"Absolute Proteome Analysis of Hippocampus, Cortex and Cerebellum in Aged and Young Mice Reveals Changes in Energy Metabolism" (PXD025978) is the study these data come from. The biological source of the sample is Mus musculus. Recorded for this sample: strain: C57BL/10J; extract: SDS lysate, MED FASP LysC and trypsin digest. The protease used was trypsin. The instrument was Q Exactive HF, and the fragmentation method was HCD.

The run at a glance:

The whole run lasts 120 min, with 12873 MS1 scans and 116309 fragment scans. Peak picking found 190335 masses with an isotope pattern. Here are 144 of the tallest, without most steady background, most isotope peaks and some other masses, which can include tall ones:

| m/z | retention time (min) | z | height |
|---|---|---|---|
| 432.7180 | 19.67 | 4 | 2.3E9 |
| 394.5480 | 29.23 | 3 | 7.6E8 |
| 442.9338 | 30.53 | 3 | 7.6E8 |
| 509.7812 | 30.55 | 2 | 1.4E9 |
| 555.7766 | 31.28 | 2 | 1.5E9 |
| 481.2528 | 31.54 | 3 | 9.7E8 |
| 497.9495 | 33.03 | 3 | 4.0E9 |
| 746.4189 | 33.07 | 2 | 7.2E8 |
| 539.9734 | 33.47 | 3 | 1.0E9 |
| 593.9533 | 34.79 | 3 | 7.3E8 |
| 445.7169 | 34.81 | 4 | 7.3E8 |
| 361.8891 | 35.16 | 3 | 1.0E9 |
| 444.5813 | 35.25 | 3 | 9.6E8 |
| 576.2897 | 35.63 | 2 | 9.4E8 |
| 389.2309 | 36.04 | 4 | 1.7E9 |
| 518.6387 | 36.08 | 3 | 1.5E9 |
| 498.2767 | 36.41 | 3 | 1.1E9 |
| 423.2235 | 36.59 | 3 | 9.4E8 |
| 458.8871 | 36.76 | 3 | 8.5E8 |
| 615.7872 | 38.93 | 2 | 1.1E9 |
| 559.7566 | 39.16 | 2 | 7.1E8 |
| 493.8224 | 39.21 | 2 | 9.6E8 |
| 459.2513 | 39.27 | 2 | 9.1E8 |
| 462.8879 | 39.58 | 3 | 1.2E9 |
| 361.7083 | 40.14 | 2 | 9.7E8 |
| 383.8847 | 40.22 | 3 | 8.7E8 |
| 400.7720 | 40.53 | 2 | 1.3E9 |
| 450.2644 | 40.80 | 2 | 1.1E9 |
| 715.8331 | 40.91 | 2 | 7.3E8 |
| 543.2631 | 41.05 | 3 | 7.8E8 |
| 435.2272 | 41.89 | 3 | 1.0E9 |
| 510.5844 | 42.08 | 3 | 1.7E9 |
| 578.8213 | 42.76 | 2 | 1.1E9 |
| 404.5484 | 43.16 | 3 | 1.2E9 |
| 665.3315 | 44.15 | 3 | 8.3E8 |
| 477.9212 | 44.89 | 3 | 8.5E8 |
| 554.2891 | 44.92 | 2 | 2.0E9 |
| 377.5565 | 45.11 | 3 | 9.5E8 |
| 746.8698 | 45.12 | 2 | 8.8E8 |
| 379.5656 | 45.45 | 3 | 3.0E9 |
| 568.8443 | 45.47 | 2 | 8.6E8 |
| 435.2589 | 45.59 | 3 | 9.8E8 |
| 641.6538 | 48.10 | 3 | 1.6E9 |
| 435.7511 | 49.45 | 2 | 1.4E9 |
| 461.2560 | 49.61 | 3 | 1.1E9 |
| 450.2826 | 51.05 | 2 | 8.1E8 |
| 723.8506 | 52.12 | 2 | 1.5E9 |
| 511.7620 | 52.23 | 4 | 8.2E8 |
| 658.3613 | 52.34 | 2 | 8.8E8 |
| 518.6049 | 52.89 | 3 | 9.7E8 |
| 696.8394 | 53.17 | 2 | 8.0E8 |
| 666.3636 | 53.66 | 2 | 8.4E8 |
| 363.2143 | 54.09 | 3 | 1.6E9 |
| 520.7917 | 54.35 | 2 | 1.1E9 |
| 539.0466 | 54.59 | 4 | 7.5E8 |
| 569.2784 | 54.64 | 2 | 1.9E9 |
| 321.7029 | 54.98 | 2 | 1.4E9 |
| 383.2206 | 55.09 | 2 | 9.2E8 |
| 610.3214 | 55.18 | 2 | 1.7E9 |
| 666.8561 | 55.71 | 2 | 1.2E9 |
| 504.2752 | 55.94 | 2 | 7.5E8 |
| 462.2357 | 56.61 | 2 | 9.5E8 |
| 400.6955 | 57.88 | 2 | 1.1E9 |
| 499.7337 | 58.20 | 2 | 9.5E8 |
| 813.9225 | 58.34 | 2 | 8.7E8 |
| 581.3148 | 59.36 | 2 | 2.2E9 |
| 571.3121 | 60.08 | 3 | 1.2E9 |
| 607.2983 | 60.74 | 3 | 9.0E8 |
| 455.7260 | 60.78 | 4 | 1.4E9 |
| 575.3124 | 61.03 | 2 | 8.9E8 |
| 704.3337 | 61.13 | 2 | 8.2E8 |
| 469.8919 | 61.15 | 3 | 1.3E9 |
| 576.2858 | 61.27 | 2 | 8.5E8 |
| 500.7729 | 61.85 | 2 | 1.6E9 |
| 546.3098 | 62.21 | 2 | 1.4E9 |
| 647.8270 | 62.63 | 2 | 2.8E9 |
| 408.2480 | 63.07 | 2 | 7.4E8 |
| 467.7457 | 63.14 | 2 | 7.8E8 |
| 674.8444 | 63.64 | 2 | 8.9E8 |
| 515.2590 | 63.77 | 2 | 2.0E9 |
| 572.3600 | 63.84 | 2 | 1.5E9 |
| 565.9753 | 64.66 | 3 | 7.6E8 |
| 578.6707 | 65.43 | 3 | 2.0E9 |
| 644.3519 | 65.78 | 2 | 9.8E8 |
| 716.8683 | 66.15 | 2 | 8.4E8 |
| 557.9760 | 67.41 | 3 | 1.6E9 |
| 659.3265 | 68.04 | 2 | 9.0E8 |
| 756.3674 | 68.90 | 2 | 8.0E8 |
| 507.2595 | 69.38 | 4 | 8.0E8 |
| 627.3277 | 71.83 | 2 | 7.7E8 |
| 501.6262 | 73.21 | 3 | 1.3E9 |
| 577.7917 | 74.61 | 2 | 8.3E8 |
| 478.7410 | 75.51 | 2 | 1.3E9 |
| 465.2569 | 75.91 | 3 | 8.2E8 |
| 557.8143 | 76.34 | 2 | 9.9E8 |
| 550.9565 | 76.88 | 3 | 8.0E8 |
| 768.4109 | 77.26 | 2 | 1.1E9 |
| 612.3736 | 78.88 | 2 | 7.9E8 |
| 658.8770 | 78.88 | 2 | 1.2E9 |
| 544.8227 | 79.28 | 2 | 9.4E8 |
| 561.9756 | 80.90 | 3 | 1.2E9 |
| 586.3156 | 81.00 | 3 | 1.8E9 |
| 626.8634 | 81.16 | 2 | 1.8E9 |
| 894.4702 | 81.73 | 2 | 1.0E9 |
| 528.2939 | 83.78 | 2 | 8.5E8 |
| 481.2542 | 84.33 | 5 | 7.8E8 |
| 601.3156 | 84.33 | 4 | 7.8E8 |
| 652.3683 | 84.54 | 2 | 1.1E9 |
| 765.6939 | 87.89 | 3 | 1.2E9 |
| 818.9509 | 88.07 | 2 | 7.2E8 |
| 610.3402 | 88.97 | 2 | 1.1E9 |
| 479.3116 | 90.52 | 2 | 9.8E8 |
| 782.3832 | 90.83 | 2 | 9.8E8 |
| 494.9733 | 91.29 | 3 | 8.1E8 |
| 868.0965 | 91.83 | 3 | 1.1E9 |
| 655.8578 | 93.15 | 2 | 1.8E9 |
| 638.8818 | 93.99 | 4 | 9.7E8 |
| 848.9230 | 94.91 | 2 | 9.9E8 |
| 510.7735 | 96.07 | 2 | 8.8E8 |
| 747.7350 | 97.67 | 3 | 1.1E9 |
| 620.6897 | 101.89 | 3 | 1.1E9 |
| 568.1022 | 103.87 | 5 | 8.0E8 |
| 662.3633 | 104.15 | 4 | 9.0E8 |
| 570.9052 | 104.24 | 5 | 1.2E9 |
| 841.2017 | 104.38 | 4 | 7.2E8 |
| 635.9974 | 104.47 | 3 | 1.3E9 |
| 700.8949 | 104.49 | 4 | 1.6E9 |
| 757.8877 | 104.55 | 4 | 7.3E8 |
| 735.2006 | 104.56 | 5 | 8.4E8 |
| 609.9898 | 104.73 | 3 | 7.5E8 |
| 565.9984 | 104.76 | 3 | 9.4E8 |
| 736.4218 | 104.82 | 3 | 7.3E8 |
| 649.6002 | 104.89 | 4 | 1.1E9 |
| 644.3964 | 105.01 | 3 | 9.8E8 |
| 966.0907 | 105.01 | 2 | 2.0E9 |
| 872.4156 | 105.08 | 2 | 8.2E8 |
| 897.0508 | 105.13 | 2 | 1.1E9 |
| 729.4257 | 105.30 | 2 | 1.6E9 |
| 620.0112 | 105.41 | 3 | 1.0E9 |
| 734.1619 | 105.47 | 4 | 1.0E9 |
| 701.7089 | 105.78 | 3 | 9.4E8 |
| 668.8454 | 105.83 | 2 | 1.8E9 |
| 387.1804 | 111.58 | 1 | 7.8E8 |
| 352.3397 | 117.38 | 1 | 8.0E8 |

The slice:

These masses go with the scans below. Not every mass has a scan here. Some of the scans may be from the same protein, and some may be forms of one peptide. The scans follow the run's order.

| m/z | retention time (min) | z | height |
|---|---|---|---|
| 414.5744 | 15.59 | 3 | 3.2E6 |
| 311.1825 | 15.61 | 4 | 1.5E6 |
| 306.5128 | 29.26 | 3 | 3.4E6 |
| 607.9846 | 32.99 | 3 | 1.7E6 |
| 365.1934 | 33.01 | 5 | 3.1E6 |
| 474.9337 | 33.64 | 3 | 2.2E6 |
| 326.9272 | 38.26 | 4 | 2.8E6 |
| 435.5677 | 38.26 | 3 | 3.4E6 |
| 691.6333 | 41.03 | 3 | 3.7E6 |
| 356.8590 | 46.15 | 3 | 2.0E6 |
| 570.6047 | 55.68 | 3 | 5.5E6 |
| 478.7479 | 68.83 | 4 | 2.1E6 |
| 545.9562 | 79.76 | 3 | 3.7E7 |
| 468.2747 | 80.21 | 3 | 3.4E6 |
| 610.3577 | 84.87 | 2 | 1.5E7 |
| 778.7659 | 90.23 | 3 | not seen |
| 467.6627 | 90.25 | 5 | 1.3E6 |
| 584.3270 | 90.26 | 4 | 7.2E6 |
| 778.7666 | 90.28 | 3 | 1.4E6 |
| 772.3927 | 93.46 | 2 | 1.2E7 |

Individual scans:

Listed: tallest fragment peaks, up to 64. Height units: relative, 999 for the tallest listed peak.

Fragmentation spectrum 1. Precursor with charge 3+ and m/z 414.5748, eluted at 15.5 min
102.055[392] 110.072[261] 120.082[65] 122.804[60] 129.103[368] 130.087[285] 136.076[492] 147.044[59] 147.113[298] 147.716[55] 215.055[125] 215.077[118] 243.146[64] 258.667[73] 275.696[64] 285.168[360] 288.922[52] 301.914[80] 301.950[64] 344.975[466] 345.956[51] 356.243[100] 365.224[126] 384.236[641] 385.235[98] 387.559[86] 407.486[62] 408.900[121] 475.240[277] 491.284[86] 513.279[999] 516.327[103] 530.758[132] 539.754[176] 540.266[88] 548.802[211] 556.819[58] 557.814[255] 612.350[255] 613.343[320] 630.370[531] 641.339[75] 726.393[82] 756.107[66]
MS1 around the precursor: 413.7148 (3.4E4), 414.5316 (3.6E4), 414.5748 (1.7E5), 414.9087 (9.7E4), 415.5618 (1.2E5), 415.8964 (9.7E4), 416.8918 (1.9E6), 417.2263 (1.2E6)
Peptide: RQVEVNVRNK
P(correct): 99%
Peak labels:
102.055[392](Imm-E) 110.072[261](n/a) 120.082[65](n/a) 122.804[60](n/a) 129.103[368](y1-18) 130.087[285](y1-17) 136.076[492](n/a) 147.044[59](n/a) 147.113[298](y1) 147.716[55](n/a) 215.055[125](n/a) 215.077[118](n/a) 243.146[64](y2-18) 258.667[73](y4^2) 275.696[64](n/a) 285.168[360](b2) 288.922[52](n/a) 301.914[80](n/a) 301.950[64](n/a) 344.975[466](n/a) 345.956[51](n/a) 356.243[100](a3) 365.224[126](y6^2) 384.236[641](b3) 385.235[98](n/a) 387.559[86](n/a) 407.486[62](n/a) 408.900[121](prec-17^3) 475.240[277](n/a) 491.284[86](b8^2) 513.279[999](b4) 516.327[103](y4) 530.758[132](n/a) 539.754[176](n/a) 540.266[88](n/a) 548.802[211](n/a) 556.819[58](n/a) 557.814[255](n/a) 612.350[255](b5) 613.343[320](y5-17) 630.370[531](y5) 641.339[75](n/a) 726.393[82](b6) 756.107[66](n/a)

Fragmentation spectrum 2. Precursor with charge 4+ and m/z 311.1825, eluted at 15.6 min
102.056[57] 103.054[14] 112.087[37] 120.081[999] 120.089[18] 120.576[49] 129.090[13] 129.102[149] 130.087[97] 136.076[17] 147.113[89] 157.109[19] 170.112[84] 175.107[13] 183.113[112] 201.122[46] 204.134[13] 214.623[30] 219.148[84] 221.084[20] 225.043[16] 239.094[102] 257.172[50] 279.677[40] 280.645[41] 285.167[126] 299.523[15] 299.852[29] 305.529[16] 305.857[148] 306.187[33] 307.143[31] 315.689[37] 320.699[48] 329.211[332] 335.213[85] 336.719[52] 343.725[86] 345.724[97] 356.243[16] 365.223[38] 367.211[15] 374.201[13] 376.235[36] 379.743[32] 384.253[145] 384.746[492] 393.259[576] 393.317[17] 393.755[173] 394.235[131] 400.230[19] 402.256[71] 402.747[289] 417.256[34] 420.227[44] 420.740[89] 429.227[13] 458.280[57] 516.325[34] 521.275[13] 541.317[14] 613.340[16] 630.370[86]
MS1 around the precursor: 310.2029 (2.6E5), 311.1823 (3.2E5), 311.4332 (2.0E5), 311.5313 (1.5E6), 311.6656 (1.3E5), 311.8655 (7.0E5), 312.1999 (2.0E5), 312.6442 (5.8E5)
Same neutral mass as scan 1, in a different charge state and at about the same time. Shared peaks include scan 1's b2, y1, y4, y5 and y6^2.
Peptide: RQVEVNVRNK
P(correct): 90%
Peak labels:
102.056[57](Imm-E) 103.054[14](n/a) 112.087[37](Imm-R-17) 120.081[999](n/a) 120.089[18](n/a) 120.576[49](n/a) 129.090[13](n/a) 129.102[149](y1-18) 130.087[97](y1-17) 136.076[17](n/a) 147.113[89](y1) 157.109[19](n/a) 170.112[84](n/a) 175.107[13](n/a) 183.113[112](n/a) 201.122[46](n/a) 204.134[13](n/a) 214.623[30](n/a) 219.148[84](n/a) 221.084[20](n/a) 225.043[16](n/a) 239.094[102](n/a) 257.172[50](a2) 279.677[40](n/a) 280.645[41](n/a) 285.167[126](b2) 299.523[15](n/a) 299.852[29](n/a) 305.529[16](n/a) 305.857[148](n/a) 306.187[33](n/a) 307.143[31](n/a) 315.689[37](y5^2) 320.699[48](n/a) 329.211[332](n/a) 335.213[85](n/a) 336.719[52](n/a) 343.725[86](n/a) 345.724[97](n/a) 356.243[16](a3) 365.223[38](y6^2) 367.211[15](b3-17) 374.201[13](n/a) 376.235[36](n/a) 379.743[32](n/a) 384.253[145](n/a) 384.746[492](n/a) 393.259[576](n/a) 393.317[17](n/a) 393.755[173](n/a) 394.235[131](n/a) 400.230[19](y3-17) 402.256[71](n/a) 402.747[289](n/a) 417.256[34](y3) 420.227[44](n/a) 420.740[89](y7-18^2) 429.227[13](n/a) 458.280[57](n/a) 516.325[34](y4) 521.275[13](n/a) 541.317[14](n/a) 613.340[16](y5-17) 630.370[86](y5)

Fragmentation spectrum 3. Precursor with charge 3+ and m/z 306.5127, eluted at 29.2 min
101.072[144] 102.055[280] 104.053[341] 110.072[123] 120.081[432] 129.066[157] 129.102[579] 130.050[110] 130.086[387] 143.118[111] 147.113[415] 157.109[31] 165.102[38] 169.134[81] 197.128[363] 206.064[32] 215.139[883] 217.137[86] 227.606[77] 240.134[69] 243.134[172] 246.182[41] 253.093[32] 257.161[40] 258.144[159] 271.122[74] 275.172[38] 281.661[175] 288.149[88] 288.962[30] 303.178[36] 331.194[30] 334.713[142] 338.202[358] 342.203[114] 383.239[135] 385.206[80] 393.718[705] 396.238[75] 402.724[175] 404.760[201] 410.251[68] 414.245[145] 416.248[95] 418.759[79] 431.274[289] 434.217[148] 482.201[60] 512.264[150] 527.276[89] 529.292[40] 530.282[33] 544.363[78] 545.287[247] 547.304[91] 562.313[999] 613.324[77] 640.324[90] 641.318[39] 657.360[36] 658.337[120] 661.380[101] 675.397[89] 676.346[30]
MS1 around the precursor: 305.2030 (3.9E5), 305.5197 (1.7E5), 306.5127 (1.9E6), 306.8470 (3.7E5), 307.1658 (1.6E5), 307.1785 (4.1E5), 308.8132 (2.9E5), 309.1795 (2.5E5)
Peptide: LEIMRQK
P(correct): 99%
Peak labels:
101.072[144](Imm-Q) 102.055[280](Imm-E) 104.053[341](Imm-M) 110.072[123](n/a) 120.081[432](n/a) 129.066[157](n/a) 129.102[579](y1-18) 130.050[110](n/a) 130.086[387](y1-17) 143.118[111](n/a) 147.113[415](y1) 157.109[31](n/a) 165.102[38](n/a) 169.134[81](n/a) 197.128[363](n/a) 206.064[32](n/a) 215.139[883](a2) 217.137[86](n/a) 227.606[77](n/a) 240.134[69](n/a) 243.134[172](b2) 246.182[41](n/a) 253.093[32](n/a) 257.161[40](y2-18) 258.144[159](y2-17) 271.122[74](n/a) 275.172[38](y2) 281.661[175](y4^2) 288.149[88](internal-MR) 288.962[30](n/a) 303.178[36](n/a) 331.194[30](n/a) 334.713[142](n/a) 338.202[358](y5^2) 342.203[114](n/a) 383.239[135](n/a) 385.206[80](n/a) 393.718[705](y6-18^2) 396.238[75](n/a) 402.724[175](y6^2) 404.760[201](n/a) 410.251[68](n/a) 414.245[145](y3-17) 416.248[95](n/a) 418.759[79](n/a) 431.274[289](y3) 434.217[148](n/a) 482.201[60](n/a) 512.264[150](n/a) 527.276[89](n/a) 529.292[40](internal-IMRQ) 530.282[33](n/a) 544.363[78](n/a) 545.287[247](y4-17) 547.304[91](n/a) 562.313[999](y4) 613.324[77](n/a) 640.324[90](n/a) 641.318[39](n/a) 657.360[36](n/a) 658.337[120](n/a) 661.380[101](n/a) 675.397[89](y5) 676.346[30](n/a)

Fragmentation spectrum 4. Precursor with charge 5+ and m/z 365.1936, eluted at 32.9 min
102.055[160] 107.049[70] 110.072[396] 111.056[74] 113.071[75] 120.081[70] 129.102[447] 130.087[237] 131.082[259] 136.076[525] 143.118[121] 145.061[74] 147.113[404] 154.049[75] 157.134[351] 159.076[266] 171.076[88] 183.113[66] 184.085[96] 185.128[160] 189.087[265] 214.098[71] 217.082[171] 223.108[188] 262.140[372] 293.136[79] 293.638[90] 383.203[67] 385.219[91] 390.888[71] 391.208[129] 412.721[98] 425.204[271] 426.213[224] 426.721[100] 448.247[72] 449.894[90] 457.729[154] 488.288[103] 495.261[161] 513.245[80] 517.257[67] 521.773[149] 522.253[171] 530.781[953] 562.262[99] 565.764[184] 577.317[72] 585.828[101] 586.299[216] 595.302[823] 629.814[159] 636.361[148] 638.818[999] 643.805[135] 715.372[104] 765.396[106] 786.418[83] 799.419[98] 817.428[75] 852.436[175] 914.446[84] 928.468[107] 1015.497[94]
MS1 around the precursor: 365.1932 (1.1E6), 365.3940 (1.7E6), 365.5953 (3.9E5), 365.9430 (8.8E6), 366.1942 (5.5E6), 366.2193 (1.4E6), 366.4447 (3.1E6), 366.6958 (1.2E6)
Peptide: GSSYSGLLERHHIHTK
P(correct): 90%
Peak labels:
102.055[160](Imm-E) 107.049[70](n/a) 110.072[396](Imm-H) 111.056[74](n/a) 113.071[75](n/a) 120.081[70](n/a) 129.102[447](y1-18) 130.087[237](y1-17) 131.082[259](n/a) 136.076[525](Imm-Y) 143.118[121](n/a) 145.061[74](b2) 147.113[404](y1) 154.049[75](n/a) 157.134[351](n/a) 159.076[266](n/a) 171.076[88](n/a) 183.113[66](n/a) 184.085[96](n/a) 185.128[160](n/a) 189.087[265](n/a) 214.098[71](n/a) 217.082[171](n/a) 223.108[188](n/a) 262.140[372](n/a) 293.136[79](n/a) 293.638[90](n/a) 383.203[67](n/a) 385.219[91](y3) 390.888[71](y9^3) 391.208[129](n/a) 412.721[98](n/a) 425.204[271](n/a) 426.213[224](n/a) 426.721[100](n/a) 448.247[72](n/a) 449.894[90](n/a) 457.729[154](n/a) 488.288[103](n/a) 495.261[161](n/a) 513.245[80](n/a) 517.257[67](n/a) 521.773[149](n/a) 522.253[171](n/a) 530.781[953](n/a) 562.262[99](n/a) 565.764[184](n/a) 577.317[72](y9-17^2) 585.828[101](y9^2) 586.299[216](n/a) 595.302[823](n/a) 629.814[159](n/a) 636.361[148](n/a) 638.818[999](n/a) 643.805[135](n/a) 715.372[104](n/a) 765.396[106](n/a) 786.418[83](n/a) 799.419[98](n/a) 817.428[75](n/a) 852.436[175](n/a) 914.446[84](n/a) 928.468[107](n/a) 1015.497[94](n/a)

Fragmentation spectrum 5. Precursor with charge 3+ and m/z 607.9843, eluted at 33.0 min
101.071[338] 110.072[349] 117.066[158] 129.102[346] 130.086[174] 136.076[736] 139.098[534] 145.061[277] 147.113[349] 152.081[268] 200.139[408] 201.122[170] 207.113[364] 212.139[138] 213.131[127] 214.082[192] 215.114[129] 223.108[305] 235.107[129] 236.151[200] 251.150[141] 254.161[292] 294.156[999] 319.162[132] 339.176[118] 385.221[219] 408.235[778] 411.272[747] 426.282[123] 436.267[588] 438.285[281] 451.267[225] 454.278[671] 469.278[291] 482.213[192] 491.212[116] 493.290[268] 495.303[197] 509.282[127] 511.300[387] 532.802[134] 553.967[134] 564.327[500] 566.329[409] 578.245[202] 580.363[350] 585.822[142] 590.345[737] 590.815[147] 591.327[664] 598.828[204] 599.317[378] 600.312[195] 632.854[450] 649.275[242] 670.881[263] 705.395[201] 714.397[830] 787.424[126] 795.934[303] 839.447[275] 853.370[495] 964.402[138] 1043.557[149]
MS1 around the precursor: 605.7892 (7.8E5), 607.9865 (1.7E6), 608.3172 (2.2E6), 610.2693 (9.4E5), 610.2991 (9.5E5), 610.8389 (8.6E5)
Same neutral mass as scan 4, at another charge and at about the same time. Recurring here: scan 4's b2, y1, y3 and y9^2.
Peptide: GSSYSGLLERHHIHTK
P(correct): 90%
Peak labels:
101.071[338](n/a) 110.072[349](Imm-H) 117.066[158](a2) 129.102[346](y1-18) 130.086[174](y1-17) 136.076[736](Imm-Y) 139.098[534](n/a) 145.061[277](b2) 147.113[349](y1) 152.081[268](n/a) 200.139[408](n/a) 201.122[170](n/a) 207.113[364](n/a) 212.139[138](n/a) 213.131[127](n/a) 214.082[192](b3-18) 215.114[129](n/a) 223.108[305](n/a) 235.107[129](n/a) 236.151[200](n/a) 251.150[141](n/a) 254.161[292](n/a) 294.156[999](n/a) 319.162[132](n/a) 339.176[118](n/a) 385.221[219](y3) 408.235[778](n/a) 411.272[747](n/a) 426.282[123](n/a) 436.267[588](n/a) 438.285[281](n/a) 451.267[225](n/a) 454.278[671](n/a) 469.278[291](n/a) 482.213[192](n/a) 491.212[116](n/a) 493.290[268](n/a) 495.303[197](n/a) 509.282[127](n/a) 511.300[387](n/a) 532.802[134](n/a) 553.967[134](n/a) 564.327[500](n/a) 566.329[409](n/a) 578.245[202](n/a) 580.363[350](n/a) 585.822[142](y9^2) 590.345[737](n/a) 590.815[147](n/a) 591.327[664](n/a) 598.828[204](n/a) 599.317[378](n/a) 600.312[195](n/a) 632.854[450](n/a) 649.275[242](n/a) 670.881[263](y11^2) 705.395[201](y12-18^2) 714.397[830](y12^2) 787.424[126](y13-17^2) 795.934[303](y13^2) 839.447[275](y14^2) 853.370[495](n/a) 964.402[138](n/a) 1043.557[149](n/a)

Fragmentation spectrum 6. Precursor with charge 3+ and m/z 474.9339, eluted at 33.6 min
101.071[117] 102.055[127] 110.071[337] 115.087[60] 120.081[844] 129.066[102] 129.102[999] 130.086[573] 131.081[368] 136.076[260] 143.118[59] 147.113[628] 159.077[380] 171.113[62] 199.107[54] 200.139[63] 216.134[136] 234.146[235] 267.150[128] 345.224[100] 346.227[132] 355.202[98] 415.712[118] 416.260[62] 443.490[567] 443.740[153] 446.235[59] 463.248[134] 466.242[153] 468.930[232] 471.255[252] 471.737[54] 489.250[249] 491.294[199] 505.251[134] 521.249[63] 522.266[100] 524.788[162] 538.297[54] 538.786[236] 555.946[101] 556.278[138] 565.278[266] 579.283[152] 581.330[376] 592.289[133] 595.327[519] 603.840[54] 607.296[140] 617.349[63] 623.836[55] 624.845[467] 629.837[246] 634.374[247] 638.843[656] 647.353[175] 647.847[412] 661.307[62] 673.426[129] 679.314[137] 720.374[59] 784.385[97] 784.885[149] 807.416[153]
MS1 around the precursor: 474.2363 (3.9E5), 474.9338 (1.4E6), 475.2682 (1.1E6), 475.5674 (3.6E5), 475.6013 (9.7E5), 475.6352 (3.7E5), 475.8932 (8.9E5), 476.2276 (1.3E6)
Peptide: NRSFSSAARVLSK
P(correct): 99%
Peak labels:
101.071[117](n/a) 102.055[127](n/a) 110.071[337](n/a) 115.087[60](n/a) 120.081[844](Imm-F) 129.066[102](n/a) 129.102[999](y1-18) 130.086[573](y1-17) 131.081[368](n/a) 136.076[260](n/a) 143.118[59](n/a) 147.113[628](y1) 159.077[380](n/a) 171.113[62](n/a) 199.107[54](n/a) 200.139[63](n/a) 216.134[136](y2-18) 234.146[235](y2) 267.150[128](n/a) 345.224[100](n/a) 346.227[132](n/a) 355.202[98](n/a) 415.712[118](n/a) 416.260[62](y8^2) 443.490[567](n/a) 443.740[153](n/a) 446.235[59](n/a) 463.248[134](n/a) 466.242[153](n/a) 468.930[232](prec-18^3) 471.255[252](n/a) 471.737[54](n/a) 489.250[249](b9^2) 491.294[199](n/a) 505.251[134](b4) 521.249[63](n/a) 522.266[100](n/a) 524.788[162](y10-17^2) 538.297[54](n/a) 538.786[236](b10^2) 555.946[101](n/a) 556.278[138](n/a) 565.278[266](n/a) 579.283[152](n/a) 581.330[376](n/a) 592.289[133](b5) 595.327[519](b11^2) 603.840[54](n/a) 607.296[140](n/a) 617.349[63](n/a) 623.836[55](n/a) 624.845[467](n/a) 629.837[246](b12-18^2) 634.374[247](n/a) 638.843[656](b12^2) 647.353[175](n/a) 647.847[412](n/a) 661.307[62](b6-18) 673.426[129](y6) 679.314[137](b6) 720.374[59](n/a) 784.385[97](n/a) 784.885[149](n/a) 807.416[153](n/a)

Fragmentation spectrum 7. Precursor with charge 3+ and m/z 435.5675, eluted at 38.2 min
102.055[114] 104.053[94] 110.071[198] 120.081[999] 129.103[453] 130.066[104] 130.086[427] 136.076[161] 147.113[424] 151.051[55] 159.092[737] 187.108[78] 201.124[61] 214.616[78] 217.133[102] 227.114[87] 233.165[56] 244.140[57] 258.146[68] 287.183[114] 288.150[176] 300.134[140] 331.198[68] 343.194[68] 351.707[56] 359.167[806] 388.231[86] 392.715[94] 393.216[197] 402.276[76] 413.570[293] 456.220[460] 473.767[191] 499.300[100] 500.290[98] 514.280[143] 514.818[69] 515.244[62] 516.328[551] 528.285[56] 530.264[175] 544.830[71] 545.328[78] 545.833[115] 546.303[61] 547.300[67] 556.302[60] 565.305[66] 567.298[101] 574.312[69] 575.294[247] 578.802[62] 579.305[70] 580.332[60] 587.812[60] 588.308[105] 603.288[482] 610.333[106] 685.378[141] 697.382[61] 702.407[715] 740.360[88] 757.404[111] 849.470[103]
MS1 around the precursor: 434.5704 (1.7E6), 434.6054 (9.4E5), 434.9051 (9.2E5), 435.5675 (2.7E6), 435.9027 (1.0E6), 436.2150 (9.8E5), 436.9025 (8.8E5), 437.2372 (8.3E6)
Peptide: SRDPFWNRVK
P(correct): 99%
Peak labels:
102.055[114](n/a) 104.053[94](n/a) 110.071[198](n/a) 120.081[999](Imm-F) 129.103[453](y1-18) 130.066[104](n/a) 130.086[427](y1-17) 136.076[161](n/a) 147.113[424](y1) 151.051[55](n/a) 159.092[737](Imm-W) 187.108[78](n/a) 201.124[61](n/a) 214.616[78](n/a) 217.133[102](n/a) 227.114[87](b2-17) 233.165[56](n/a) 244.140[57](b2) 258.146[68](n/a) 287.183[114](n/a) 288.150[176](n/a) 300.134[140](n/a) 331.198[68](n/a) 343.194[68](y5-17^2) 351.707[56](y5^2) 359.167[806](b3) 388.231[86](n/a) 392.715[94](n/a) 393.216[197](n/a) 402.276[76](n/a) 413.570[293](n/a) 456.220[460](b4) 473.767[191](y7^2) 499.300[100](y4-17) 500.290[98](n/a) 514.280[143](n/a) 514.818[69](n/a) 515.244[62](n/a) 516.328[551](y4) 528.285[56](n/a) 530.264[175](b8^2) 544.830[71](n/a) 545.328[78](n/a) 545.833[115](n/a) 546.303[61](n/a) 547.300[67](n/a) 556.302[60](internal-WNRV) 565.305[66](n/a) 567.298[101](n/a) 574.312[69](n/a) 575.294[247](a5) 578.802[62](n/a) 579.305[70](n/a) 580.332[60](n/a) 587.812[60](n/a) 588.308[105](n/a) 603.288[482](b5) 610.333[106](n/a) 685.378[141](y5-17) 697.382[61](n/a) 702.407[715](y5) 740.360[88](n/a) 757.404[111](n/a) 849.470[103](y6)

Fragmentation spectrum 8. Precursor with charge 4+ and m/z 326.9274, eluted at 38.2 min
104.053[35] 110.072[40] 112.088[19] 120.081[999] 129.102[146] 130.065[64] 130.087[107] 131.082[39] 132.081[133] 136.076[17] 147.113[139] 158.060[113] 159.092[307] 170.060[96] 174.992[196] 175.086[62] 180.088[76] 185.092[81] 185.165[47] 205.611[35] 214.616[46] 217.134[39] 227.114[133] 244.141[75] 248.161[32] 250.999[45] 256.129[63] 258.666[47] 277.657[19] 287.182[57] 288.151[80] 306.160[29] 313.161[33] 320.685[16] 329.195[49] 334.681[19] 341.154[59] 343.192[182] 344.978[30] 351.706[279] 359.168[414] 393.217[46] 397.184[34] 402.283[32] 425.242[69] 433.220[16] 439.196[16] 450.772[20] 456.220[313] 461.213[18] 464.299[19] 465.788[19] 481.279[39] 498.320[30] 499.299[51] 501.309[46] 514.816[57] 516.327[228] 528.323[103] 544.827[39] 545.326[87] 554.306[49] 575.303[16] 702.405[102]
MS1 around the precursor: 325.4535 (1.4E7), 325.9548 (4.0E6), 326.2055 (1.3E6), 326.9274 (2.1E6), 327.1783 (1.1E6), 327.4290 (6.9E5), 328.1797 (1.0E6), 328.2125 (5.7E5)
The same neutral mass as scan 7, in a different charge state and at about the same time. Shared peaks include scan 7's b2, b3, b4, y1, y4, y5 and y5^2.
Peptide: SRDPFWNRVK
P(correct): 99%
Peak labels:
104.053[35](n/a) 110.072[40](n/a) 112.088[19](Imm-R-17) 120.081[999](Imm-F) 129.102[146](y1-18) 130.065[64](n/a) 130.087[107](y1-17) 131.082[39](n/a) 132.081[133](n/a) 136.076[17](n/a) 147.113[139](y1) 158.060[113](n/a) 159.092[307](Imm-W) 170.060[96](n/a) 174.992[196](n/a) 175.086[62](n/a) 180.088[76](b3^2) 185.092[81](n/a) 185.165[47](n/a) 205.611[35](n/a) 214.616[46](n/a) 217.134[39](n/a) 227.114[133](b2-17) 244.141[75](b2) 248.161[32](n/a) 250.999[45](n/a) 256.129[63](n/a) 258.666[47](y4^2) 277.657[19](n/a) 287.182[57](n/a) 288.151[80](n/a) 306.160[29](n/a) 313.161[33](n/a) 320.685[16](n/a) 329.195[49](n/a) 334.681[19](n/a) 341.154[59](b3-18) 343.192[182](y5-17^2) 344.978[30](n/a) 351.706[279](y5^2) 359.168[414](b3) 393.217[46](n/a) 397.184[34](n/a) 402.283[32](y3) 425.242[69](y6^2) 433.220[16](n/a) 439.196[16](b4-17) 450.772[20](n/a) 456.220[313](b4) 461.213[18](n/a) 464.299[19](n/a) 465.788[19](n/a) 481.279[39](n/a) 498.320[30](n/a) 499.299[51](y4-17) 501.309[46](n/a) 514.816[57](n/a) 516.327[228](y4) 528.323[103](n/a) 544.827[39](n/a) 545.326[87](n/a) 554.306[49](n/a) 575.303[16](n/a) 702.405[102](y5)

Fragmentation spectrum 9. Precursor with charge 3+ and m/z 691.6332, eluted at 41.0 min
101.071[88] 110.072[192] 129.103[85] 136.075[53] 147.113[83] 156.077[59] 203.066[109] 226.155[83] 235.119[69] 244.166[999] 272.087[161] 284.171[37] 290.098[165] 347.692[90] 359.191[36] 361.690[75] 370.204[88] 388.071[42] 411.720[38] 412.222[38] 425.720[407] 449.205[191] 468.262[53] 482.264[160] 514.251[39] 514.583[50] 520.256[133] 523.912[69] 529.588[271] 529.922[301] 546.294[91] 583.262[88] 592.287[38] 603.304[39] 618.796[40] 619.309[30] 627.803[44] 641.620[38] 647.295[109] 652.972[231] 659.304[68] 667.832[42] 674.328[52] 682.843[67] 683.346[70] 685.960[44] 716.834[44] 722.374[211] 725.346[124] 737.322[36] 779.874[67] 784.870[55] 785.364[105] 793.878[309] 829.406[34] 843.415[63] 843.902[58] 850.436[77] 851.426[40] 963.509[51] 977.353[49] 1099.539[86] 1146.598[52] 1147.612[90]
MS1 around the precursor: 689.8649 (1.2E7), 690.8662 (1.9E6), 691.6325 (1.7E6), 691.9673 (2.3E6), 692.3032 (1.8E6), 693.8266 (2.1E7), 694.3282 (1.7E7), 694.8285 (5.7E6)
Peptide: unknown

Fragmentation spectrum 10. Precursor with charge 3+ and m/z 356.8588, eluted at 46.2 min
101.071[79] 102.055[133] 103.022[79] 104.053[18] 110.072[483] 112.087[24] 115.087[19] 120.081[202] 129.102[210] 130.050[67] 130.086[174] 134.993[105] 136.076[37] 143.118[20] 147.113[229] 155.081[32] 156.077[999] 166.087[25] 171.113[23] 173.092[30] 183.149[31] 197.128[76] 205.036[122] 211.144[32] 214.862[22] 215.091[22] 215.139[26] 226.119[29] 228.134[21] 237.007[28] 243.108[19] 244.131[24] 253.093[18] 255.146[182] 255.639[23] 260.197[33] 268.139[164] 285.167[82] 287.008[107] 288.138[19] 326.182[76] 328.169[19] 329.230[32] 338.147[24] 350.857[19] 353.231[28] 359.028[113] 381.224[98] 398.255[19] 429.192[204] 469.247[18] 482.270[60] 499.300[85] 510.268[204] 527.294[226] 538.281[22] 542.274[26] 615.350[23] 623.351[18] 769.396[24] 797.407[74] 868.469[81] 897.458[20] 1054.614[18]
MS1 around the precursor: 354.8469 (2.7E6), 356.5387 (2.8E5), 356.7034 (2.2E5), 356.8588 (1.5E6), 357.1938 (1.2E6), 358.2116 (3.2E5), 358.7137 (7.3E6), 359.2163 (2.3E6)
Peptide: QRLELCAVH
P(correct): 99%
Peak labels:
101.071[79](a1) 102.055[133](Imm-E) 103.022[79](n/a) 104.053[18](n/a) 110.072[483](Imm-H) 112.087[24](Imm-R-17) 115.087[19](n/a) 120.081[202](n/a) 129.102[210](n/a) 130.050[67](n/a) 130.086[174](n/a) 134.993[105](n/a) 136.076[37](n/a) 143.118[20](internal-AV-28) 147.113[229](n/a) 155.081[32](n/a) 156.077[999](y1) 166.087[25](n/a) 171.113[23](internal-AV) 173.092[30](n/a) 183.149[31](n/a) 197.128[76](n/a) 205.036[122](n/a) 211.144[32](n/a) 214.862[22](n/a) 215.091[22](n/a) 215.139[26](n/a) 226.119[29](n/a) 228.134[21](n/a) 237.007[28](n/a) 243.108[19](n/a) 244.131[24](n/a) 253.093[18](n/a) 255.146[182](y2) 255.639[23](b4-17^2) 260.197[33](n/a) 268.139[164](b2-17) 285.167[82](b2) 287.008[107](n/a) 288.138[19](internal-LCA) 326.182[76](y3) 328.169[19](n/a) 329.230[32](n/a) 338.147[24](n/a) 350.857[19](prec-18^3) 353.231[28](n/a) 359.028[113](n/a) 381.224[98](b3-17) 398.255[19](b3) 429.192[204](y4) 469.247[18](n/a) 482.270[60](n/a) 499.300[85](a4) 510.268[204](b4-17) 527.294[226](b4) 538.281[22](n/a) 542.274[26](y5) 615.350[23](n/a) 623.351[18](b5-17) 769.396[24](n/a) 797.407[74](n/a) 868.469[81](n/a) 897.458[20](n/a) 1054.614[18](n/a)

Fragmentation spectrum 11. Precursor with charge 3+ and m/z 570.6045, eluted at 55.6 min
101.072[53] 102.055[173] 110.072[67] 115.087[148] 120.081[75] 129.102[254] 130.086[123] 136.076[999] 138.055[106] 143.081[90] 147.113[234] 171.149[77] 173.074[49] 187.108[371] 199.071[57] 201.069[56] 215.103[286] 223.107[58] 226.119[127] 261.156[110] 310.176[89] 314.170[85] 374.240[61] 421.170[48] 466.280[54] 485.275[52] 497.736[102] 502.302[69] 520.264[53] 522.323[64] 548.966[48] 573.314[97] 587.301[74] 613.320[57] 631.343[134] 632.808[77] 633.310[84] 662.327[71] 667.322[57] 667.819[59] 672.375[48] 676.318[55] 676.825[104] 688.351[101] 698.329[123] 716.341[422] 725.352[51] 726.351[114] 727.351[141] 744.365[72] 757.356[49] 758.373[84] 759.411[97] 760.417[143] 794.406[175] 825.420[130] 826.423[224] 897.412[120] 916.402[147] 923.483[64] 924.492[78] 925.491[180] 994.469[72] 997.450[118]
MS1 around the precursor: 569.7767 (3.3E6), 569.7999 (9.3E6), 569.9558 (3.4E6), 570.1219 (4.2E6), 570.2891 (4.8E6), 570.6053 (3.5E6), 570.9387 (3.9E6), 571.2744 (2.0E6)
Peptide: EVRVCEPCYEQLNK
P(correct): 99%
Peak labels:
101.072[53](Imm-Q) 102.055[173](a1) 110.072[67](n/a) 115.087[148](n/a) 120.081[75](n/a) 129.102[254](y1-18) 130.086[123](y1-17) 136.076[999](Imm-Y) 138.055[106](n/a) 143.081[90](n/a) 147.113[234](y1) 171.149[77](n/a) 173.074[49](internal-PC-28) 187.108[371](n/a) 199.071[57](n/a) 201.069[56](internal-PC) 215.103[286](n/a) 223.107[58](n/a) 226.119[127](n/a) 261.156[110](y2) 310.176[89](n/a) 314.170[85](n/a) 374.240[61](y3) 421.170[48](internal-YEQ) 466.280[54](b4-18) 485.275[52](y4-17) 497.736[102](y8^2) 502.302[69](y4) 520.264[53](n/a) 522.323[64](n/a) 548.966[48](n/a) 573.314[97](n/a) 587.301[74](b5) 613.320[57](n/a) 631.343[134](y5) 632.808[77](n/a) 633.310[84](n/a) 662.327[71](n/a) 667.322[57](n/a) 667.819[59](n/a) 672.375[48](n/a) 676.318[55](n/a) 676.825[104](n/a) 688.351[101](a6) 698.329[123](b6-18) 716.341[422](b6) 725.352[51](n/a) 726.351[114](n/a) 727.351[141](n/a) 744.365[72](n/a) 757.356[49](n/a) 758.373[84](n/a) 759.411[97](n/a) 760.417[143](n/a) 794.406[175](y6) 825.420[130](n/a) 826.423[224](n/a) 897.412[120](y7) 916.402[147](b8) 923.483[64](n/a) 924.492[78](n/a) 925.491[180](n/a) 994.469[72](y8) 997.450[118](n/a)

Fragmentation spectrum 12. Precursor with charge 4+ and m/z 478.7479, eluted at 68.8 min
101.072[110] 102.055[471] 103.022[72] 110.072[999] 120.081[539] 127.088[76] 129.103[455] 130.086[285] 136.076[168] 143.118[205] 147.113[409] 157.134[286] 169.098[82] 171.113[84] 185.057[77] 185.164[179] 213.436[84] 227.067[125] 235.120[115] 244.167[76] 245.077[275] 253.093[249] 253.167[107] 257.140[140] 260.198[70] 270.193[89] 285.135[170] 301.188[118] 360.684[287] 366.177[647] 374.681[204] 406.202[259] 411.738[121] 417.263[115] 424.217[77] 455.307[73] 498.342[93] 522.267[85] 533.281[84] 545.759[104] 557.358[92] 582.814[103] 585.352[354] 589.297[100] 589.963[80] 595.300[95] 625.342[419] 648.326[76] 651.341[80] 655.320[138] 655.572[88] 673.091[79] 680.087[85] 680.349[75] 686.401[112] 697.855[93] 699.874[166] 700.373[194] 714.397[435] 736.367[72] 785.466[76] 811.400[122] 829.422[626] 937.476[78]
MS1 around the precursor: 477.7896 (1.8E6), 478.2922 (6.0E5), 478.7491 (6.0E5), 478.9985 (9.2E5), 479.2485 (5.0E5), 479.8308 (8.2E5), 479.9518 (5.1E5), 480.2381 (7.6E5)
Peptide: HFTQPHVQDFVRAVCK
P(correct): 99%
Peak labels:
101.072[110](Imm-Q) 102.055[471](n/a) 103.022[72](n/a) 110.072[999](Imm-H) 120.081[539](Imm-F) 127.088[76](n/a) 129.103[455](y1-18) 130.086[285](y1-17) 136.076[168](n/a) 143.118[205](n/a) 147.113[409](y1) 157.134[286](n/a) 169.098[82](n/a) 171.113[84](n/a) 185.057[77](n/a) 185.164[179](n/a) 213.436[84](n/a) 227.067[125](n/a) 235.120[115](n/a) 244.167[76](n/a) 245.077[275](n/a) 253.093[249](n/a) 253.167[107](n/a) 257.140[140](a2) 260.198[70](n/a) 270.193[89](n/a) 285.135[170](b2) 301.188[118](n/a) 360.684[287](n/a) 366.177[647](n/a) 374.681[204](b6^2) 406.202[259](n/a) 411.738[121](y7^2) 417.263[115](n/a) 424.217[77](b7^2) 455.307[73](n/a) 498.342[93](n/a) 522.267[85](n/a) 533.281[84](y9^2) 545.759[104](b9^2) 557.358[92](n/a) 582.814[103](y10^2) 585.352[354](n/a) 589.297[100](b15^3) 589.963[80](n/a) 595.300[95](n/a) 625.342[419](n/a) 648.326[76](n/a) 651.341[80](y11^2) 655.320[138](n/a) 655.572[88](n/a) 673.091[79](n/a) 680.087[85](n/a) 680.349[75](n/a) 686.401[112](n/a) 697.855[93](n/a) 699.874[166](y12^2) 700.373[194](y12^2 13C) 714.397[435](n/a) 736.367[72](n/a) 785.466[76](n/a) 811.400[122](n/a) 829.422[626](b7-18) 937.476[78](n/a)

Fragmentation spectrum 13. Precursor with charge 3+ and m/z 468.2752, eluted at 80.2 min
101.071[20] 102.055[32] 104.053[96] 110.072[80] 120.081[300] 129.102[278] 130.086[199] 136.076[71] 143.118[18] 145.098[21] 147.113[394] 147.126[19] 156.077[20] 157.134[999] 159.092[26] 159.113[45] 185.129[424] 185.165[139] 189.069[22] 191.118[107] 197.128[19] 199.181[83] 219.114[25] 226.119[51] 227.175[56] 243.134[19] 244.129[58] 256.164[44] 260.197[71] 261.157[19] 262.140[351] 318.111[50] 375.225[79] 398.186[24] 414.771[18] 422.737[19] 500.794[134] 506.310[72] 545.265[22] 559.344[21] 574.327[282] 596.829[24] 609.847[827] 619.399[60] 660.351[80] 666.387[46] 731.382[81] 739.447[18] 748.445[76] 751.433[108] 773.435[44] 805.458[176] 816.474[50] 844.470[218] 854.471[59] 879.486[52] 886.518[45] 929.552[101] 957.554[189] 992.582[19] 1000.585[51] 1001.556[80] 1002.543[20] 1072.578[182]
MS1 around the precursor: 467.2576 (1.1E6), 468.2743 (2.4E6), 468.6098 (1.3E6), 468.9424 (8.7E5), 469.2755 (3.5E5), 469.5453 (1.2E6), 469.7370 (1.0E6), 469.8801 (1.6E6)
Peptide: ALAFGDRIALIDK
P(correct): 99%
Peak labels:
101.071[20](n/a) 102.055[32](n/a) 104.053[96](n/a) 110.072[80](n/a) 120.081[300](Imm-F) 129.102[278](y1-18) 130.086[199](y1-17) 136.076[71](n/a) 143.118[18](n/a) 145.098[21](n/a) 147.113[394](y1) 147.126[19](n/a) 156.077[20](n/a) 157.134[999](a2) 159.092[26](n/a) 159.113[45](n/a) 185.129[424](b2) 185.165[139](n/a) 189.069[22](n/a) 191.118[107](internal-AF-28) 197.128[19](n/a) 199.181[83](internal-LI-28) 219.114[25](internal-AF) 226.119[51](n/a) 227.175[56](internal-LI) 243.134[19](n/a) 244.129[58](y2-18) 256.164[44](b3) 260.197[71](n/a) 261.157[19](n/a) 262.140[351](y2) 318.111[50](n/a) 375.225[79](y3) 398.186[24](n/a) 414.771[18](y7^2) 422.737[19](b8^2) 500.794[134](y9^2) 506.310[72](n/a) 545.265[22](n/a) 559.344[21](y5) 574.327[282](y10^2) 596.829[24](n/a) 609.847[827](y11^2) 619.399[60](n/a) 660.351[80](n/a) 666.387[46](y12^2) 731.382[81](b7) 739.447[18](n/a) 748.445[76](n/a) 751.433[108](n/a) 773.435[44](n/a) 805.458[176](n/a) 816.474[50](a8) 844.470[218](b8) 854.471[59](n/a) 879.486[52](n/a) 886.518[45](n/a) 929.552[101](n/a) 957.554[189](n/a) 992.582[19](n/a) 1000.585[51](y9) 1001.556[80](n/a) 1002.543[20](n/a) 1072.578[182](n/a)

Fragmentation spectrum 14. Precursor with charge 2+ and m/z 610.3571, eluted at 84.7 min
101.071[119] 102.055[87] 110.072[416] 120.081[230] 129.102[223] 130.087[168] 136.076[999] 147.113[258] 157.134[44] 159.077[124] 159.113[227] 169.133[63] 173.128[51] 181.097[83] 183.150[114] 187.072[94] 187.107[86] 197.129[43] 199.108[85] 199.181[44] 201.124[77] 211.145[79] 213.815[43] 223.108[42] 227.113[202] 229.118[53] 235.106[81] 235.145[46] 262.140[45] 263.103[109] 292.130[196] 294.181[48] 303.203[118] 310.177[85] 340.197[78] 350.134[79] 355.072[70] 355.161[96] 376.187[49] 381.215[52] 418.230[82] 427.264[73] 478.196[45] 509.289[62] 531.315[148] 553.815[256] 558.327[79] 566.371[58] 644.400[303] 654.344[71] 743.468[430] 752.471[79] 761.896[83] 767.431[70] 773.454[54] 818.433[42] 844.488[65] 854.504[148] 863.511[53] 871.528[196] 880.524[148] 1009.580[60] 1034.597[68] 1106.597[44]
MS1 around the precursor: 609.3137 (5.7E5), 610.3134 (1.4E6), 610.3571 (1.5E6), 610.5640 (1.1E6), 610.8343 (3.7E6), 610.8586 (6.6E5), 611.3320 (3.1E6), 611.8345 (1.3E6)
Peptide: none found
Seems to contain ions of: DAYQVILDGVK/2 at m/z 610.83, with 147.113 y1 | 187.072 b2 | 303.203 y3 | 350.134 b3 | 418.230 y4 | 478.196 b4 | 531.315 y5 | 644.400 y6 | 743.468 y7 | 871.528 y8

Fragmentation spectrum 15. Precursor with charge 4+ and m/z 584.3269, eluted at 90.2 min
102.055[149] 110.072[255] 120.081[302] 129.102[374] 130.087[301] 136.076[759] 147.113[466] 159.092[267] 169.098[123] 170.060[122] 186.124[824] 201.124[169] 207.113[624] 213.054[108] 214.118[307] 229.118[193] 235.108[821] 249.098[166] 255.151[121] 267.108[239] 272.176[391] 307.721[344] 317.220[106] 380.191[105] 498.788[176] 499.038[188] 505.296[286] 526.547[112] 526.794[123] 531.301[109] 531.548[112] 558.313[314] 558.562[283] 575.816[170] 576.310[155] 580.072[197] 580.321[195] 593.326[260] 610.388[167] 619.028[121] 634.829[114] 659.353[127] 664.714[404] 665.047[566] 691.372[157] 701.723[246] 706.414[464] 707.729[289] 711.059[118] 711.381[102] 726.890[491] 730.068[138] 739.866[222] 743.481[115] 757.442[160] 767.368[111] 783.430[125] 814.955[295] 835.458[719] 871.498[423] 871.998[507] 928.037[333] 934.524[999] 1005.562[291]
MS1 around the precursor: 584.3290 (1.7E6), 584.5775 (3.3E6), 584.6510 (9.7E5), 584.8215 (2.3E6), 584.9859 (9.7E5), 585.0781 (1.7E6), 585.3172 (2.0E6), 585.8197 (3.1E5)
Peptide: NVEHIIDSLRDEGIEVRLVK
P(correct): 99%
Peak labels:
102.055[149](Imm-E) 110.072[255](Imm-H) 120.081[302](n/a) 129.102[374](y1-18) 130.087[301](y1-17) 136.076[759](n/a) 147.113[466](y1) 159.092[267](n/a) 169.098[123](n/a) 170.060[122](n/a) 186.124[824](a2) 201.124[169](n/a) 207.113[624](n/a) 213.054[108](n/a) 214.118[307](b2) 229.118[193](n/a) 235.108[821](n/a) 249.098[166](n/a) 255.151[121](n/a) 267.108[239](n/a) 272.176[391](n/a) 307.721[344](y5^2) 317.220[106](n/a) 380.191[105](internal-EHI) 498.788[176](y17^4) 499.038[188](y17^4 13C) 505.296[286](y13^3) 526.547[112](n/a) 526.794[123](n/a) 531.301[109](n/a) 531.548[112](n/a) 558.313[314](n/a) 558.562[283](n/a) 575.816[170](n/a) 576.310[155](n/a) 580.072[197](prec-17^4) 580.321[195](b10-18^2) 593.326[260](n/a) 610.388[167](n/a) 619.028[121](y16^3) 634.829[114](n/a) 659.353[127](b17^3) 664.714[404](y17^3) 665.047[566](y17^3 13C) 691.372[157](n/a) 701.723[246](n/a) 706.414[464](n/a) 707.729[289](y18^3) 711.059[118](n/a) 711.381[102](n/a) 726.890[491](n/a) 730.068[138](b19^3) 739.866[222](b13^2) 743.481[115](y6) 757.442[160](y13^2) 767.368[111](n/a) 783.430[125](n/a) 814.955[295](y14^2) 835.458[719](n/a) 871.498[423](y15^2) 871.998[507](y15^2 13C) 928.037[333](y16^2) 934.524[999](n/a) 1005.562[291](n/a)

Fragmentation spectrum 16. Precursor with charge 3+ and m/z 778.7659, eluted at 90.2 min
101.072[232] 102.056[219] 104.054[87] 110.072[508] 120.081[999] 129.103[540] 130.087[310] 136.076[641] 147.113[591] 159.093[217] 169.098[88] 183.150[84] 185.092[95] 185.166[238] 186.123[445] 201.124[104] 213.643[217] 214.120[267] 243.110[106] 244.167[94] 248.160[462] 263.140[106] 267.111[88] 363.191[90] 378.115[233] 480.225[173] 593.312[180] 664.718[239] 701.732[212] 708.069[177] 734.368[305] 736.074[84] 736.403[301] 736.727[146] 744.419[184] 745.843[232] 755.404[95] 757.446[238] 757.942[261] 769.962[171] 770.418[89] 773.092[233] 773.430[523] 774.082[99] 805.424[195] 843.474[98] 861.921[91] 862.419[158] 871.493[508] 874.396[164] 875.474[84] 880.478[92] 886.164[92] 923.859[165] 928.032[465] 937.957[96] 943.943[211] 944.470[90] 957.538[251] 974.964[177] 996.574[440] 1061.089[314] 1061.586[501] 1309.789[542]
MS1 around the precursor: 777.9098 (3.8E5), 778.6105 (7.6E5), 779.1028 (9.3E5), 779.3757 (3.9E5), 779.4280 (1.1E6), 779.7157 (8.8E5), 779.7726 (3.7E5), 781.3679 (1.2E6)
Same neutral mass as scan 15, in a different charge state and at about the same time. Shared peaks include scan 15's b2, y1, y13^2, y15^2, y16^2 and y17^3.
Peptide: NVEHIIDSLRDEGIEVRLVK
P(correct): 90%
Peak labels:
101.072[232](n/a) 102.056[219](Imm-E) 104.054[87](n/a) 110.072[508](Imm-H) 120.081[999](n/a) 129.103[540](y1-18) 130.087[310](y1-17) 136.076[641](n/a) 147.113[591](y1) 159.093[217](n/a) 169.098[88](n/a) 183.150[84](n/a) 185.092[95](n/a) 185.166[238](n/a) 186.123[445](a2) 201.124[104](n/a) 213.643[217](n/a) 214.120[267](b2) 243.110[106](n/a) 244.167[94](n/a) 248.160[462](n/a) 263.140[106](n/a) 267.111[88](n/a) 363.191[90](n/a) 378.115[233](n/a) 480.225[173](b4) 593.312[180](b5) 664.718[239](y17^3) 701.732[212](n/a) 708.069[177](n/a) 734.368[305](n/a) 736.074[84](n/a) 736.403[301](n/a) 736.727[146](n/a) 744.419[184](n/a) 745.843[232](n/a) 755.404[95](n/a) 757.446[238](y13^2) 757.942[261](y13^2 13C) 769.962[171](n/a) 770.418[89](n/a) 773.092[233](prec-17^3) 773.430[523](prec-17^3 13C) 774.082[99](n/a) 805.424[195](n/a) 843.474[98](n/a) 861.921[91](n/a) 862.419[158](n/a) 871.493[508](y15^2) 874.396[164](n/a) 875.474[84](n/a) 880.478[92](n/a) 886.164[92](n/a) 923.859[165](n/a) 928.032[465](y16^2) 937.957[96](n/a) 943.943[211](n/a) 944.470[90](n/a) 957.538[251](n/a) 974.964[177](n/a) 996.574[440](y17^2) 1061.089[314](y18^2) 1061.586[501](y18^2 13C) 1309.789[542](n/a)

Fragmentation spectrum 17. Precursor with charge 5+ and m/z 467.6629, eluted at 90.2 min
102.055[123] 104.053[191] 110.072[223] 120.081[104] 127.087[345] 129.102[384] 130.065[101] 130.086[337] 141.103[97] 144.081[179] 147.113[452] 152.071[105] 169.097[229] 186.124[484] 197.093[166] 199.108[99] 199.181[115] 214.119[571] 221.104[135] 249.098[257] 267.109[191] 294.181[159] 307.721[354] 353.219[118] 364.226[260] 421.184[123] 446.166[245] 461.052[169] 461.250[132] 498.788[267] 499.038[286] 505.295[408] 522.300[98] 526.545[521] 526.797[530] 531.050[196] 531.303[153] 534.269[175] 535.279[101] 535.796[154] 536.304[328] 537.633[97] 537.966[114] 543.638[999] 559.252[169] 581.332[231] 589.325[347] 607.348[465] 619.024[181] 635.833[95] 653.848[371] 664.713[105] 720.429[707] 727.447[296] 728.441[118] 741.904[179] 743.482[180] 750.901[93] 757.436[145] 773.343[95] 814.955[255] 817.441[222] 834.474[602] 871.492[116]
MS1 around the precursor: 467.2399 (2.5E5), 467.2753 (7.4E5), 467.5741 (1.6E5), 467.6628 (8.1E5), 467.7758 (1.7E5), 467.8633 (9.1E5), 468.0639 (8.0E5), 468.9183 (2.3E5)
The same neutral mass as scan 15, in a different charge state and at about the same time. Recurring here: that scan's y5^2, y6, y13^2, y13^3, y14^2, y15^2, y16^3 and y17^3.
Peptide: NVEHIIDSLRDEGIEVRLVK
P(correct): 99%
Peak labels:
102.055[123](Imm-E) 104.053[191](n/a) 110.072[223](Imm-H) 120.081[104](n/a) 127.087[345](n/a) 129.102[384](y1-18) 130.065[101](n/a) 130.086[337](y1-17) 141.103[97](n/a) 144.081[179](n/a) 147.113[452](y1) 152.071[105](n/a) 169.097[229](n/a) 186.124[484](a2) 197.093[166](b2-17) 199.108[99](n/a) 199.181[115](n/a) 214.119[571](b2) 221.104[135](n/a) 249.098[257](n/a) 267.109[191](n/a) 294.181[159](n/a) 307.721[354](y5^2) 353.219[118](n/a) 364.226[260](n/a) 421.184[123](n/a) 446.166[245](n/a) 461.052[169](n/a) 461.250[132](n/a) 498.788[267](n/a) 499.038[286](n/a) 505.295[408](y13^3) 522.300[98](n/a) 526.545[521](n/a) 526.797[530](n/a) 531.050[196](n/a) 531.303[153](n/a) 534.269[175](n/a) 535.279[101](n/a) 535.796[154](n/a) 536.304[328](n/a) 537.633[97](n/a) 537.966[114](n/a) 543.638[999](y14^3) 559.252[169](n/a) 581.332[231](y15^3) 589.325[347](b10^2) 607.348[465](n/a) 619.024[181](y16^3) 635.833[95](n/a) 653.848[371](n/a) 664.713[105](y17^3) 720.429[707](n/a) 727.447[296](n/a) 728.441[118](n/a) 741.904[179](n/a) 743.482[180](y6) 750.901[93](n/a) 757.436[145](y13^2) 773.343[95](n/a) 814.955[255](y14^2) 817.441[222](n/a) 834.474[602](n/a) 871.492[116](y15^2)
Probably mixed in: VNLAELFK/2 at m/z 467.28, with 294.181 y2 | 536.304 y4 | 607.348 y5 | 720.429 y6 | 834.474 y7

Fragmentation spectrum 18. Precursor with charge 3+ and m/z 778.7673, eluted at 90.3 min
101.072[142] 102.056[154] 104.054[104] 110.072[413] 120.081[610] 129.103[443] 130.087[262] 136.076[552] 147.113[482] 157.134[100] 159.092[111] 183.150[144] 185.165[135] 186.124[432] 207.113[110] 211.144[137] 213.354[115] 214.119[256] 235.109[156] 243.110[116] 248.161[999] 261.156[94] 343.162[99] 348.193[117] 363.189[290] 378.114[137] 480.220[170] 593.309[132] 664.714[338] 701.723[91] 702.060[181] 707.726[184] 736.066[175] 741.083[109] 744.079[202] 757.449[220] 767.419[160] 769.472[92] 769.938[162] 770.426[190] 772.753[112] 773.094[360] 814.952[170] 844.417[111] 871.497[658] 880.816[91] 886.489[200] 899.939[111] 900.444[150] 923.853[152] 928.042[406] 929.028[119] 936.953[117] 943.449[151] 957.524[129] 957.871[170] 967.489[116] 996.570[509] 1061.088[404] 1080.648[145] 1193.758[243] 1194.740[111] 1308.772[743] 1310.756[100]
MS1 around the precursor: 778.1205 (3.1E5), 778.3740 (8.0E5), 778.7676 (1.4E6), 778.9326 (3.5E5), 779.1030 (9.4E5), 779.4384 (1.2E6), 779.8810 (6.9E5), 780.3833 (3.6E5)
Same neutral mass as scan 15, in a different charge state and at about the same time. Shared peaks include that scan's b2, y1, y13^2, y14^2, y15^2, y16^2, y17^3 and y18^3.
Peptide: NVEHIIDSLRDEGIEVRLVK
P(correct): 90%
Peak labels:
101.072[142](n/a) 102.056[154](Imm-E) 104.054[104](n/a) 110.072[413](Imm-H) 120.081[610](n/a) 129.103[443](y1-18) 130.087[262](y1-17) 136.076[552](n/a) 147.113[482](y1) 157.134[100](n/a) 159.092[111](n/a) 183.150[144](n/a) 185.165[135](n/a) 186.124[432](a2) 207.113[110](n/a) 211.144[137](n/a) 213.354[115](n/a) 214.119[256](b2) 235.109[156](n/a) 243.110[116](n/a) 248.161[999](n/a) 261.156[94](n/a) 343.162[99](b3) 348.193[117](n/a) 363.189[290](n/a) 378.114[137](n/a) 480.220[170](b4) 593.309[132](b5) 664.714[338](y17^3) 701.723[91](n/a) 702.060[181](n/a) 707.726[184](y18^3) 736.066[175](n/a) 741.083[109](n/a) 744.079[202](n/a) 757.449[220](y13^2) 767.419[160](n/a) 769.472[92](n/a) 769.938[162](n/a) 770.426[190](n/a) 772.753[112](prec-18^3) 773.094[360](prec-17^3) 814.952[170](y14^2) 844.417[111](n/a) 871.497[658](y15^2) 880.816[91](n/a) 886.489[200](n/a) 899.939[111](n/a) 900.444[150](n/a) 923.853[152](n/a) 928.042[406](y16^2) 929.028[119](n/a) 936.953[117](n/a) 943.449[151](n/a) 957.524[129](n/a) 957.871[170](n/a) 967.489[116](n/a) 996.570[509](y17^2) 1061.088[404](y18^2) 1080.648[145](n/a) 1193.758[243](n/a) 1194.740[111](n/a) 1308.772[743](n/a) 1310.756[100](n/a)

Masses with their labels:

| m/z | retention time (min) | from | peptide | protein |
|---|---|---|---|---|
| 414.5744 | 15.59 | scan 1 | RQVEVNVRNK | Hgs |
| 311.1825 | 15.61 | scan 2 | RQVEVNVRNK | Hgs |
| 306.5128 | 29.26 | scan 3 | LEIMRQK | Hgs |
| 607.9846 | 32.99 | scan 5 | GSSYSGLLERHHIHTK | Nadk2 |
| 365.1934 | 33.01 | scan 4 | GSSYSGLLERHHIHTK | Nadk2 |
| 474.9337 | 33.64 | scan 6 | NRSFSSAARVLSK | Nup155 |
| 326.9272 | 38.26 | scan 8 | SRDPFWNRVK | Nup155 |
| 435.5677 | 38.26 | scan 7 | SRDPFWNRVK | Nup155 |
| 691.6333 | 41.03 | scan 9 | not assigned | - |
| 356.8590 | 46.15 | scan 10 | QRLELCAVH | Josd2 |
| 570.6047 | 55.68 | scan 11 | EVRVCEPCYEQLNK | Hgs |
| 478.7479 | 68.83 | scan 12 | HFTQPHVQDFVRAVCK | Acsf3 |
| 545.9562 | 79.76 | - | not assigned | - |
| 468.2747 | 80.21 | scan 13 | ALAFGDRIALIDK | Acsf3 |
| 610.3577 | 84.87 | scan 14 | not assigned | - |
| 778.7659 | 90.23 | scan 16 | NVEHIIDSLRDEGIEVRLVK | Nadk2 |
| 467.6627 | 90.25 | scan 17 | NVEHIIDSLRDEGIEVRLVK | Nadk2 |
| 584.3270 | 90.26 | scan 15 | NVEHIIDSLRDEGIEVRLVK | Nadk2 |
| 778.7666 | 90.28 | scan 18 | NVEHIIDSLRDEGIEVRLVK | Nadk2 |
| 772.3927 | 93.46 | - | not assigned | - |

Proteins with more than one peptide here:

- Scans 1, 2, 3 and 11: 3 peptides of Hepatocyte growth factor-regulated tyrosine kinase substrate (Hgs, Q99LI8). These scans cover residues 98-107, 208-221 and 512-518 of its 775 residues.
- Scans 4, 5, 15, 16, 17 and 18: 2 peptides of NAD kinase 2, mitochondrial (Nadk2, Q8C5H8). These scans cover residues 93-128 of its 452 residues.
- Scans 6, 7 and 8: 2 peptides of Nuclear pore complex protein Nup155 (Nup155, Q99P88). These scans cover residues 1088-1100 and 1309-1318 of its 1391 residues.
- Scans 12 and 13: 2 peptides of Malonate--CoA ligase ACSF3, mitochondrial (Acsf3, Q3URE1). These scans cover residues 50-62 and 307-322 of its 583 residues.